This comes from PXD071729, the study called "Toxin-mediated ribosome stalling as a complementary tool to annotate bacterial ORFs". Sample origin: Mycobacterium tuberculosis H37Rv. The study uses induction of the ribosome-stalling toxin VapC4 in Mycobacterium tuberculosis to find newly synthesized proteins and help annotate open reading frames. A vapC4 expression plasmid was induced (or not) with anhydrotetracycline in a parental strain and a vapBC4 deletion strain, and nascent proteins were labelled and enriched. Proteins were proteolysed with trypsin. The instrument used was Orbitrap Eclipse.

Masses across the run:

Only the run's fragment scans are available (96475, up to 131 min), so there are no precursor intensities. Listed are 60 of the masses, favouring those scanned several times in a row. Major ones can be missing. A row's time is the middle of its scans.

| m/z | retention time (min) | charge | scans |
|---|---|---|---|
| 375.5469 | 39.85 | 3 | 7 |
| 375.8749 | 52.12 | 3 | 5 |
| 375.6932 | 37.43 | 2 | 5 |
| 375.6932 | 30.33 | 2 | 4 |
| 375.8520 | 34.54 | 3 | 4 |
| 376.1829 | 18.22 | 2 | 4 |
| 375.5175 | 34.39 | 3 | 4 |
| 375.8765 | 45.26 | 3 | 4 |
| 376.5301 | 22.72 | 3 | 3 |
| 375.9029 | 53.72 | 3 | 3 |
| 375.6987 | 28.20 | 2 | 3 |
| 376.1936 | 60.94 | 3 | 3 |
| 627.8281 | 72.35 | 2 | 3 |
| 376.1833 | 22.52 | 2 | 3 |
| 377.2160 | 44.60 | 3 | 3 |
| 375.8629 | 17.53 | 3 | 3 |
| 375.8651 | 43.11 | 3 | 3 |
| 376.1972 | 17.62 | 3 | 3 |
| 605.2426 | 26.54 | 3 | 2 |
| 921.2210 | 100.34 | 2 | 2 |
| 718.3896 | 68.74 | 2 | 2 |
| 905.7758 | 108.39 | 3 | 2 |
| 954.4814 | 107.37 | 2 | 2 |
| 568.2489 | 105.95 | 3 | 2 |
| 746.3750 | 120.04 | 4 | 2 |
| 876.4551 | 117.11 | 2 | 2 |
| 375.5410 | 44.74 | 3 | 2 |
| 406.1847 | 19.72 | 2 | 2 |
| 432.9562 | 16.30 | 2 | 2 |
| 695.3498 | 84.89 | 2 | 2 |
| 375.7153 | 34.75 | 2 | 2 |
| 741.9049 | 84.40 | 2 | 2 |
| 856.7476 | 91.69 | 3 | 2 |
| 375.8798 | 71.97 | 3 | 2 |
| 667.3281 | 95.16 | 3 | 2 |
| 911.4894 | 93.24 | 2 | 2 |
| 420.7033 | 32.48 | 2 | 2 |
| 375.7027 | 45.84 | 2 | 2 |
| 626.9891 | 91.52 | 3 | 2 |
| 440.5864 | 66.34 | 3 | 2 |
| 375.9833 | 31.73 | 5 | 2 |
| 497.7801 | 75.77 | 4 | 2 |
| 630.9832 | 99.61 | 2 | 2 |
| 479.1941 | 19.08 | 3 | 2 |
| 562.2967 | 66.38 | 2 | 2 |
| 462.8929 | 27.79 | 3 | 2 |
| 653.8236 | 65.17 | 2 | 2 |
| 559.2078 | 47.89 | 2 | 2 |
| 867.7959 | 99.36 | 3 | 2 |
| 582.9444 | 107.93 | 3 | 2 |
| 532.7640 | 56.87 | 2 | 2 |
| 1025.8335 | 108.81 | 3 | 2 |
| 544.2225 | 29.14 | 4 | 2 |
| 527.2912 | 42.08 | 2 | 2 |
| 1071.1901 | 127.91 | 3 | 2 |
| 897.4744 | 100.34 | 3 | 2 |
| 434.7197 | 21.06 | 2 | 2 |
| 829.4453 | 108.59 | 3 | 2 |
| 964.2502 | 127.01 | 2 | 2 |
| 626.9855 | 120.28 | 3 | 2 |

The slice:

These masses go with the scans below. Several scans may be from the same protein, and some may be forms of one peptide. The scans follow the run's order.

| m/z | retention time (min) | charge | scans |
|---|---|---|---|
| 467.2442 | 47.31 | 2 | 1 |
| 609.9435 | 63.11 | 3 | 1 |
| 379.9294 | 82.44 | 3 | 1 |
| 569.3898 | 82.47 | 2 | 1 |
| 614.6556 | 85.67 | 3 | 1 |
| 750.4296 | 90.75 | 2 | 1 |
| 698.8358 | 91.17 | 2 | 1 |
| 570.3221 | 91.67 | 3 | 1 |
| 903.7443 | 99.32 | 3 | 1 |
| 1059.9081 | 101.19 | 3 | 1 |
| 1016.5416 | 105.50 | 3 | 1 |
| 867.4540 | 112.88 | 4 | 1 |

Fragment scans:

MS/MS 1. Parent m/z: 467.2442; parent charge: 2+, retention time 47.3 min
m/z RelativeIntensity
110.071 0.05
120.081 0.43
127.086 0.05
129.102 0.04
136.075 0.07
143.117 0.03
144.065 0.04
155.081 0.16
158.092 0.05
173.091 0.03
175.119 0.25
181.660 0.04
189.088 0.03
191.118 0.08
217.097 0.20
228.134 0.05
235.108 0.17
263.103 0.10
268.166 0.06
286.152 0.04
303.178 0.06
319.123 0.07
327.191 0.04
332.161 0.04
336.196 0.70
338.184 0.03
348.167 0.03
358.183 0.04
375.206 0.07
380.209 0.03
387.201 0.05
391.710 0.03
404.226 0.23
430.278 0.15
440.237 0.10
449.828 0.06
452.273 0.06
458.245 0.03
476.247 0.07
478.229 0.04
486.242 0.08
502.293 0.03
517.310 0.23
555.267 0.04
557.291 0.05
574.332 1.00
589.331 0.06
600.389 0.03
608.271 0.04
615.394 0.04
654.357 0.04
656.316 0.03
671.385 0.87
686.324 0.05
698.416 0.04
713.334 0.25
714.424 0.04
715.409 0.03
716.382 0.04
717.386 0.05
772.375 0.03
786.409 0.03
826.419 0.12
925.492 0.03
Fragment matches: y1 +R = 175.119, y2 +Q = 303.178, y3 +T = 404.226, y4 +L = 517.310, y5 +G = 574.332, y6 +P = 671.385, y6++ = 336.196, y7 +D = 786.409, b2 +FD = 263.103, y1-NH3 = 158.092, y2-NH3 = 286.152, y3-NH3 = 387.201, y6-NH3 = 654.357, y6-H2O++ = 327.191, a2 = 235.108, a3 = 332.161, internal PG-CO = 127.086, internal PG = 155.081, internal PGL = 268.166, imm F = 120.081
Sequence: FDPGLTQR
Conf.: 0.99
Next best: -
From: Phospholipid/glycerol acyltransferase domain-containing protein (Rv1428c, O06830)
Further peaks fit a co-eluting peptide: VQYSVIGTDGHAR [z=3] - b2 = 228.134, y4 = 440.237, b4 = 478.229, y5 = 555.267, y6 = 656.316, y7 = 713.334, y8 = 826.419, y9 = 925.492

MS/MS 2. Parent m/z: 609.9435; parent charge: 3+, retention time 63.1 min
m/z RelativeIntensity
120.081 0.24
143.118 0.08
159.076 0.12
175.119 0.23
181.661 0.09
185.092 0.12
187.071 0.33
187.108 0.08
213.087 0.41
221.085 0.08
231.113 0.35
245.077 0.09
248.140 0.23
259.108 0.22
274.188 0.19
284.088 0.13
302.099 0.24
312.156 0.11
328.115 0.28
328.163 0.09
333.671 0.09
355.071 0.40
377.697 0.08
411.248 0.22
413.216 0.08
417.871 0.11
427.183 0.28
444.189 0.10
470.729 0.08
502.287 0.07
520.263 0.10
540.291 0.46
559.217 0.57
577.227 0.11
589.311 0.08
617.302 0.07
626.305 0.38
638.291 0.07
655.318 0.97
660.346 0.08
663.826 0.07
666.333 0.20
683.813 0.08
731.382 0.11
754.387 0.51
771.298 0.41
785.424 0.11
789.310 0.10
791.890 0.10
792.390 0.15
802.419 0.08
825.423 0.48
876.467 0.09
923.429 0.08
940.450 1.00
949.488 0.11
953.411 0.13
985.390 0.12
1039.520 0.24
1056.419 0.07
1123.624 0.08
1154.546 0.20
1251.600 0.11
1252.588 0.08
Fragment matches: y1 +R = 175.119, y2 +V = 274.188, y3 +H = 411.248, y4 +E = 540.291, y5 +D = 655.318, y5++ = 328.163, y6 +V = 754.387, y6++ = 377.697, y7 +A = 825.423, y7++ = 413.216, y8 +D = 940.450, y8++ = 470.729, y9 +V = 1039.520, y9++ = 520.263, y10 +D = 1154.546, y11 +P = 1251.600, y11++ = 626.305, y12++ +D = 683.813, b5 = 577.227, b7 +PD = 789.310, y5-NH3 = 638.291, y8-NH3 = 923.429, y11-H2O++ = 617.302, b2-NH3 = 259.108, b4-H2O = 444.189, b5-H2O = 559.217, b7-H2O = 771.298, b9-H2O = 985.390, a2 = 248.140, internal GE-CO = 159.076, internal DP-CO = 185.092, internal GE = 187.071, internal DP = 213.087, internal ED = 245.077, internal GED-H2O = 284.088, internal GED = 302.099, internal PDV = 312.156, internal DPD = 328.115, internal DPDV = 427.183, imm F = 120.081
Sequence: QFGEDPDVDAVDEHVR
Conf.: 0.99
Next best: -
From: Phospholipid/glycerol acyltransferase domain-containing protein (Rv1428c, O06830)
Further peaks fit a co-eluting peptide: GIVFAAAGTAGQR [z=2] - y6 = 589.311, y7 = 660.346, y8 = 731.382, y9 = 802.419, y10 = 949.488

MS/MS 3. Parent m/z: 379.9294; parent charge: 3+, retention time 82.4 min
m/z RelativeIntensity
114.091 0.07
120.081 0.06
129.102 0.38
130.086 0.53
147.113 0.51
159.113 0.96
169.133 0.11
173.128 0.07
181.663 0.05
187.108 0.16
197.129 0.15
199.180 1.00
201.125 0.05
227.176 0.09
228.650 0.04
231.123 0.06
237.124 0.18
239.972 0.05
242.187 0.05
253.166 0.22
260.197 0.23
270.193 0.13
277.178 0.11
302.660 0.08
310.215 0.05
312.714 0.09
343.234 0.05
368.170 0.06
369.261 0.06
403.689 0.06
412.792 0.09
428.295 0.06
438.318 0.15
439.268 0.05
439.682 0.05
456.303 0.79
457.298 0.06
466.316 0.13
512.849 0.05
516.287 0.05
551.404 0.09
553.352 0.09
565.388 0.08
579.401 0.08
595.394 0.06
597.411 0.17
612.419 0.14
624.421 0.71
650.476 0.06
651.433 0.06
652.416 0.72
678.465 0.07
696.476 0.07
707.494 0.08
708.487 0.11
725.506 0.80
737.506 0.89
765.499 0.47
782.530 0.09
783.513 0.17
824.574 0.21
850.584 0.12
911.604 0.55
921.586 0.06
Fragment matches: y1 +K = 147.113, y2 +L = 260.197, y5 +RPV = 612.419, y6 +L = 725.506, y7 +V = 824.574, y7++ = 412.792, y8 +S = 911.604, y8++ = 456.303, y9++ +I = 512.849, b2 +LI = 227.176, y1-H2O = 129.102, y1-NH3 = 130.086, y2-H2O = 242.187, y5-NH3 = 595.394, y6-NH3 = 708.487, a2 = 199.180, internal PVL = 310.215, internal VLR = 369.261, internal VLRP = 466.316
Sequence: LISVLRPVLK
Conf.: 0.99
Next best: -
From: Phospholipid/glycerol acyltransferase domain-containing protein (Rv1428c, O06830)

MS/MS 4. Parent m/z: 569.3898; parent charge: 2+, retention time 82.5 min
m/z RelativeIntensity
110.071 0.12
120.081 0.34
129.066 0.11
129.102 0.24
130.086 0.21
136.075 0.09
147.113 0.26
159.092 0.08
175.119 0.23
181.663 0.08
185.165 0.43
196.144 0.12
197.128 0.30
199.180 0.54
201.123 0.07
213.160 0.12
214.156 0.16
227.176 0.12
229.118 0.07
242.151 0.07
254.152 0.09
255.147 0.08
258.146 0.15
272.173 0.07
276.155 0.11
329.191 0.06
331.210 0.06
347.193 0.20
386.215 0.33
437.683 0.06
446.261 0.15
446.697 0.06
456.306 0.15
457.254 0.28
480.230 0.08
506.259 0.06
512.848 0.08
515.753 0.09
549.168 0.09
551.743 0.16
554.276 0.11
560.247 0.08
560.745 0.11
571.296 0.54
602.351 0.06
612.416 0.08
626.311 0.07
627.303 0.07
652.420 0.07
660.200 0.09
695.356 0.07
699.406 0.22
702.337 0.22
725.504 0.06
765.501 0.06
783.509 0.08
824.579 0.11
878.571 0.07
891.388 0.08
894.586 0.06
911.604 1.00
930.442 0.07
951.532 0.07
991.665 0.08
Same neutral mass as scan 3, in a different charge state and at about the same time. Shared peaks include scan 3's b2, y1, y5, y6, y7, y8, y8++ and y9++.
Fragment matches: y1 +K = 147.113, y5 = 612.416, y6 +L = 725.504, y7 +V = 824.579, y8 +S = 911.604, y8++ = 456.306, y9++ +I = 512.848, b2 +LI = 227.176, b9 = 991.665, y1-H2O = 129.102, y1-NH3 = 130.086, y8-NH3 = 894.586, a2 = 199.180
Sequence: LISVLRPVLK
Conf.: 0.99
Next best: -
From: Phospholipid/glycerol acyltransferase domain-containing protein (Rv1428c, O06830)

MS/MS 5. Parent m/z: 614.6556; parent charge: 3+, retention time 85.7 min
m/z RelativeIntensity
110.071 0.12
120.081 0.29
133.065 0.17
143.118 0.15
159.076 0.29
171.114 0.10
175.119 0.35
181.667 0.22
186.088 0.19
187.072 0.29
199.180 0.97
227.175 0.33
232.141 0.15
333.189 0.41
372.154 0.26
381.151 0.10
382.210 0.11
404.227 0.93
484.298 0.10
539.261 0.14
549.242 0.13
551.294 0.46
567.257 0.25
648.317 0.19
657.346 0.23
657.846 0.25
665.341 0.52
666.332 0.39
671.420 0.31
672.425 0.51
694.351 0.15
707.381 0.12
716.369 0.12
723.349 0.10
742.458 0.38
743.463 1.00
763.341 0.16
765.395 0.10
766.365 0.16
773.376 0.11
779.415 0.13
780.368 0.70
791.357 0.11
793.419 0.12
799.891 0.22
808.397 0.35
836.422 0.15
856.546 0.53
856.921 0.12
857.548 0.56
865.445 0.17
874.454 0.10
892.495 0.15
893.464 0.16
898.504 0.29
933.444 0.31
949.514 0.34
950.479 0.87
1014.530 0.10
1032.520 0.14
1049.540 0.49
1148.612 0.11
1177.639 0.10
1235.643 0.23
Fragment matches: y1 +R = 175.119, y2 +G = 232.141, y3 +T = 333.189, y4 +A = 404.227, y5 +F = 551.294, y6 +N = 665.341, y7 +D = 780.368, y8 +L = 893.464, y9 +G = 950.479, y10 +V = 1049.540, y11 +V = 1148.612, y12 +S = 1235.643, y16++ = 808.397, b2 +LL = 227.175, b7 = 694.351, b8 +V = 793.419, b9 +V = 892.495, b10 +G = 949.514, b12 +LD = 1177.639, y6-NH3 = 648.317, y7-NH3 = 763.341, y9-NH3 = 933.444, y10-NH3 = 1032.520, y16-NH3++ = 799.891, a2 = 199.180, internal GL-CO = 143.118, internal TG = 159.076, internal GL = 171.114, internal AD = 187.072, internal ADGH = 381.151, imm H = 110.071, imm F = 120.081
Sequence: LLADGHSVVGLDNFATGR
Conf.: 0.99
Next best: -
From: UDP-glucose 4-epimerase (galE1, P9WN67)

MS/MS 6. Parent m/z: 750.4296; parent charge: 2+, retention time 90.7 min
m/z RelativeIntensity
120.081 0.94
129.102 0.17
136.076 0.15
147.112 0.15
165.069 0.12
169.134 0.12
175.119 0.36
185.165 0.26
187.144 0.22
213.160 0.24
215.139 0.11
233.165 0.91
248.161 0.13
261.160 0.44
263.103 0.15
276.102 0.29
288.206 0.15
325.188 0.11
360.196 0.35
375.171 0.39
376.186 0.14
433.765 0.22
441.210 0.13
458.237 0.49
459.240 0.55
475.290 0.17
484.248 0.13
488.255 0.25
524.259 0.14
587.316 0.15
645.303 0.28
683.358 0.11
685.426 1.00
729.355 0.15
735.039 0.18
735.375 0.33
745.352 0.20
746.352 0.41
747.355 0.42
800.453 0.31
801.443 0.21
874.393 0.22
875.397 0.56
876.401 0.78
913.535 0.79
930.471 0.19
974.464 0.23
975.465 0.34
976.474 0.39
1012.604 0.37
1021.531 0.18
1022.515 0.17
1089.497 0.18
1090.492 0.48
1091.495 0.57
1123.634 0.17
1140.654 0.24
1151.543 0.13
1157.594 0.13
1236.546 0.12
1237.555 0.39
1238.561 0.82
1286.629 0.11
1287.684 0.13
Fragment matches: y1 +K = 147.112, y2 +T = 248.161, y4 +NL = 475.290, y6 +PI = 685.426, y7 +D = 800.453, y8 +L = 913.535, y9 +V = 1012.604, y10 +Q = 1140.654, b2 +IV = 213.160, b3 +M[Oxidation] = 360.196, b4 +Q = 488.255, b5 +V = 587.316, y1-H2O = 129.102, y10-NH3 = 1123.634, a2 = 185.165, internal PIN = 325.188, internal VM[Oxidation]Q = 375.171
Sequence: IVM[Oxidation]QVLDPINLTK
Conf.: 0.99
Next best: -
From: Phospholipid/glycerol acyltransferase domain-containing protein (Rv1428c, O06830)

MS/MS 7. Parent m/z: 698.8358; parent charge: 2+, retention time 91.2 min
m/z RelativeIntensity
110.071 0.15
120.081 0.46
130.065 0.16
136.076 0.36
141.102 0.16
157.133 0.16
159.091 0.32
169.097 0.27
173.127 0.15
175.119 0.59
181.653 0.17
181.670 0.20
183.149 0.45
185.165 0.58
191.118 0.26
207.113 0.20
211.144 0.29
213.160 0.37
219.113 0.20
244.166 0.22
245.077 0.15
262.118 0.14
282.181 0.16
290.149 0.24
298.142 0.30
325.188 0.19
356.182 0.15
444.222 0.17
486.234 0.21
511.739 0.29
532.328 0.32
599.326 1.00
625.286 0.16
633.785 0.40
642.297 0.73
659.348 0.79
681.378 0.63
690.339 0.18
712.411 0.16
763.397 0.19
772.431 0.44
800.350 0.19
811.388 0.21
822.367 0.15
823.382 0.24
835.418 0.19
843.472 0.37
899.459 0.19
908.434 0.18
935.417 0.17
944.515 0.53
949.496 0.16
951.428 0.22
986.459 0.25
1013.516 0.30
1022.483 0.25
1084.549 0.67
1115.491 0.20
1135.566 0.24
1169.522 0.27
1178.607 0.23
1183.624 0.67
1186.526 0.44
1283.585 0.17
Fragment matches: y2 +GW = 262.118, y6 = 800.350, y8 +SV = 986.459, y9 +E = 1115.491, y10 +A = 1186.526, y11 +P = 1283.585, y11++ = 642.297, b2 +LP = 211.144, b3 +A = 282.181, b8 = 835.418, b10 +WN = 1135.566, y11-NH3++ = 633.785, a2 = 183.149, internal PAE = 298.142, imm H = 110.071, imm W = 159.091
Sequence: LPAESVTHWNGW
Conf.: 0.99
Next best: -
From: Possible oxidoreductase (Rv3368c, O50397)

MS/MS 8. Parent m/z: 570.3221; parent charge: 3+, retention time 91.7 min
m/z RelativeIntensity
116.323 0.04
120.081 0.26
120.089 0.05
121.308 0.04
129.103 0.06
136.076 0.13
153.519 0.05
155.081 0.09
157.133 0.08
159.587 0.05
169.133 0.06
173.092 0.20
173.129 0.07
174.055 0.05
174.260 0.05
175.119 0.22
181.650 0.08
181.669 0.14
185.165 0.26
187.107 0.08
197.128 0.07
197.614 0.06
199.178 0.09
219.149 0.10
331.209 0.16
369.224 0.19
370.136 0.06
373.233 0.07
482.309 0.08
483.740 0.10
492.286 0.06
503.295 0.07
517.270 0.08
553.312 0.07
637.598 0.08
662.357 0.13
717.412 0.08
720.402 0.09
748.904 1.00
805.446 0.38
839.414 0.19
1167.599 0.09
Fragment matches: y1 +R = 175.119, y3 +GV = 331.209, y5 +AD = 517.270, y13++ = 748.904, y14++ +L = 805.446, a2 = 185.165
Sequence: VLGWRPQIELADGVR
Conf.: 0.90
Next best: -
From: UDP-glucose 4-epimerase (galE1, P9WN67)

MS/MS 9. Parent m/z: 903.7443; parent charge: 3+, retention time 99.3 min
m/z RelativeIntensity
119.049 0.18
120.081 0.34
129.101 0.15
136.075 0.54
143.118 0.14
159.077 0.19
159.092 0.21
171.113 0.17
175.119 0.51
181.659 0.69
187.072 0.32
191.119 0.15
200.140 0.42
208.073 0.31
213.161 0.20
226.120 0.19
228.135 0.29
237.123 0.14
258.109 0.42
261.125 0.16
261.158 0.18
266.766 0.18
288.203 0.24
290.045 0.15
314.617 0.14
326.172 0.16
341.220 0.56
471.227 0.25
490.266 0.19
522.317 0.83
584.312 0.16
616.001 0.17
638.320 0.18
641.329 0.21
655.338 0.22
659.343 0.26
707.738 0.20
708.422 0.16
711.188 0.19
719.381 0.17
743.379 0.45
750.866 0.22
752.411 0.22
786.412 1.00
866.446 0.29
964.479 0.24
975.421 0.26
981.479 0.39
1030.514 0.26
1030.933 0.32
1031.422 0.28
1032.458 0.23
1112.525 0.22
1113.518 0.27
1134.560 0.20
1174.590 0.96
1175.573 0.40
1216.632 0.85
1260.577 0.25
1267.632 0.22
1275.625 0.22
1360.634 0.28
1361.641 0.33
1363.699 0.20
Fragment matches: no assignments
Sequence: no peptide assigned
Seems to contain ions of: GEAFLLQGGDC[Carbamidomethyl]AETFMDNTEPHIR [z=3] - y1 = 175.119, b2 = 187.072, b3 = 258.109, y2 = 288.203, y4 = 522.317, y7 = 866.446, y8 = 981.479, y11 = 1360.634

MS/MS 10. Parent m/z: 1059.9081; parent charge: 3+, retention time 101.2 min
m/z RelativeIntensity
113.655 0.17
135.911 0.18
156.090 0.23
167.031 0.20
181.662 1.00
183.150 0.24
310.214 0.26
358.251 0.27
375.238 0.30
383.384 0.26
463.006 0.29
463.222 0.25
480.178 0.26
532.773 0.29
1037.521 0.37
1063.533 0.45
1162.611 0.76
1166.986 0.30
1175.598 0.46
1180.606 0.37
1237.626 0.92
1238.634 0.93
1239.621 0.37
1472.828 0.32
Fragment matches: y3 +LSR = 375.238, y10 = 1180.606, y11 +G = 1237.626, b12 = 1162.611, internal VPI = 310.214, y11 13C = 1238.634
Sequence: KGYVSTAVEAGVPIVPAVSIGGQESQLYLSR isolated at M+2
Conf.: 0.60
Next best: none of these (0.40)
From: Phospholipid/glycerol acyltransferase domain-containing protein (Rv1428c, O06830), if the peptide is right

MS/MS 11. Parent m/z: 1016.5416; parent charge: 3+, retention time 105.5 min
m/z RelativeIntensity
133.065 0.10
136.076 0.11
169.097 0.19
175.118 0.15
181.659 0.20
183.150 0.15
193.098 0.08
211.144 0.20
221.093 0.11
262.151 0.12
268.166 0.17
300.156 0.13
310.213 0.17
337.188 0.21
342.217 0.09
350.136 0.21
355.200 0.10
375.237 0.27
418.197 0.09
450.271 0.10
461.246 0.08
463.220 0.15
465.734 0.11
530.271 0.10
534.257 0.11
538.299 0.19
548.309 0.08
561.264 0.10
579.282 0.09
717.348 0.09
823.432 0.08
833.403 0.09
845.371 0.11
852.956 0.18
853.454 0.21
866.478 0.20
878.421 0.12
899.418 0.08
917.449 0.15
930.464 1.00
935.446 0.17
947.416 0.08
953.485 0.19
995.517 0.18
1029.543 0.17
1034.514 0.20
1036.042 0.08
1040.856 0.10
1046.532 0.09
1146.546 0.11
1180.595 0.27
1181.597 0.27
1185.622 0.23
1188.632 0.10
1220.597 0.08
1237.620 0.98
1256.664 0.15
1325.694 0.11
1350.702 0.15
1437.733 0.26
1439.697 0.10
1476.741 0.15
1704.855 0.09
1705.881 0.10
Fragment matches: y1 +R = 175.118, y2 +S = 262.151, y3 +L = 375.237, y4 +Y = 538.299, y7 +SQL = 866.478, y8 +E = 995.517, y10 +GQ = 1180.595, y11 +G = 1237.620, y12 +I = 1350.702, y13 +S = 1437.733, y16++ +PAV = 852.956, b2 +GY = 221.093, b6 = 579.282, b9 +VEA = 878.421, b10 +G = 935.446, b11 +V = 1034.514, y11-NH3 = 1220.597, b6-H2O = 561.264, a2 = 193.098, internal PA = 169.097, internal PI-CO = 183.150, internal PI = 211.144, internal VPA = 268.166, internal AVE = 300.156, internal VPI = 310.213, internal PAVS = 355.200, imm Y = 136.076, y16++ 13C = 853.454, y10 13C = 1181.597
Sequence: GYVSTAVEAGVPIVPAVSIGGQESQLYLSR
Conf.: 0.99
Next best: -
From: Phospholipid/glycerol acyltransferase domain-containing protein (Rv1428c, O06830)

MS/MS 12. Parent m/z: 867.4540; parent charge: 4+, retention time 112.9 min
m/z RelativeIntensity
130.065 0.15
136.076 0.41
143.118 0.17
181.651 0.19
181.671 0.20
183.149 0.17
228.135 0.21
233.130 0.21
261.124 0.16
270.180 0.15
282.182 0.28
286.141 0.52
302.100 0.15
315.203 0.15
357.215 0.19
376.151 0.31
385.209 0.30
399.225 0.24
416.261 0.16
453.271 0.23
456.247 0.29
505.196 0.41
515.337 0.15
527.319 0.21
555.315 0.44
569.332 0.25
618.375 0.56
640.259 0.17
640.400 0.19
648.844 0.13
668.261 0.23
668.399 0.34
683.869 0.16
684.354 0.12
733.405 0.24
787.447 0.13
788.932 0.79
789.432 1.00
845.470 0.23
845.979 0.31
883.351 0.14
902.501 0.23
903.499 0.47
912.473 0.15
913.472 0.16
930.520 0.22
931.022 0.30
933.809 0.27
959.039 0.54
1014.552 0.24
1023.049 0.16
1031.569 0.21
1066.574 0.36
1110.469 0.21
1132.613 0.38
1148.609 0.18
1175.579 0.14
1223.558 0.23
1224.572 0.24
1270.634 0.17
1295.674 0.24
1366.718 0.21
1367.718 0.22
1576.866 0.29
Fragment matches: y3 +PAK = 315.203, y5 +FR = 618.375, y6 +D = 733.405, y8 +GI = 903.499, y9 +Q = 1031.569, y10 +T = 1132.613, y11 +Y = 1295.674, y12 +A = 1366.718, y12++ = 683.869, y12+++ = 456.247, y14 +PI = 1576.866, y14++ = 788.932, y15++ +L = 845.470, y17++ +GL = 930.520, y18++ +G = 959.039, y19++ +Q = 1023.049, y20++ +S = 1066.574, y25+++ = 933.809, b3 +VAD = 286.141, b4 +V = 385.209, b6 +LG = 555.315, b7 +I = 668.399, y9-NH3 = 1014.552, a2 = 143.118, a4 = 357.215, a6 = 527.319, internal GGL = 228.135, internal PY-CO = 233.130, internal PY = 261.124, internal VLG = 270.180, internal PIA = 282.182, internal PYD = 376.151, internal ADVL = 399.225, internal PYDE = 505.196, internal PYDEY = 668.261, imm Y = 136.076, y14++ 13C = 789.432, y15++ 13C = 845.979, y17++ 13C = 931.022, y12 13C = 1367.718
Sequence: VADVLGIPYDEYSQGGLLPIAYTQGIDFRPAK
Conf.: 0.99
Next best: -
From: Possible oxidoreductase (Rv3368c, O50397)

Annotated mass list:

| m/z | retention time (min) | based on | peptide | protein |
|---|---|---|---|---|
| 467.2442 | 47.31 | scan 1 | FDPGLTQR | Phospholipid/glycerol acyltransferase domain-containing protein (O06830) |
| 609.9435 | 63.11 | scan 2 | QFGEDPDVDAVDEHVR | Phospholipid/glycerol acyltransferase domain-containing protein (O06830) |
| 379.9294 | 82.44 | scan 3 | LISVLRPVLK | Phospholipid/glycerol acyltransferase domain-containing protein (O06830) |
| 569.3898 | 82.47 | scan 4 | LISVLRPVLK | Phospholipid/glycerol acyltransferase domain-containing protein (O06830) |
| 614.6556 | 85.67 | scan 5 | LLADGHSVVGLDNFATGR | galE1 |
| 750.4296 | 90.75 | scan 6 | IVM[Oxidation]QVLDPINLTK | Phospholipid/glycerol acyltransferase domain-containing protein (O06830) |
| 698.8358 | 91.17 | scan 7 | LPAESVTHWNGW | Possible oxidoreductase (O50397) |
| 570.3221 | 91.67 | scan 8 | VLGWRPQIELADGVR | galE1 |
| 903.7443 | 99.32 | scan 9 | not assigned | - |
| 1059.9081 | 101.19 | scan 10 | KGYVSTAVEAGVPIVPAVSIGGQESQLYLSR isolated at M+2 (uncertain) | Phospholipid/glycerol acyltransferase domain-containing protein (O06830), if the peptide is right |
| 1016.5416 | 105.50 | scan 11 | GYVSTAVEAGVPIVPAVSIGGQESQLYLSR | Phospholipid/glycerol acyltransferase domain-containing protein (O06830) |
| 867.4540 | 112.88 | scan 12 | VADVLGIPYDEYSQGGLLPIAYTQGIDFRPAK | Possible oxidoreductase (O50397) |

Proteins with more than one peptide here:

- Scans 1, 2, 3, 4, 6 and 11: 5 peptides of Phospholipid/glycerol acyltransferase domain-containing protein (Rv1428c, O06830). These scans cover residues 21-38, 155-184 and 227-255 of its 275 residues. Scan 10 may belong here too.
- Scans 5 and 8: 2 peptides of UDP-glucose 4-epimerase (galE1, P9WN67). These scans cover residues 20-37 and 288-302 of its 314 residues.
- Scans 7 and 12: 2 peptides of Possible oxidoreductase (Rv3368c, O50397). These scans cover residues 170-201 and 203-214 of its 214 residues.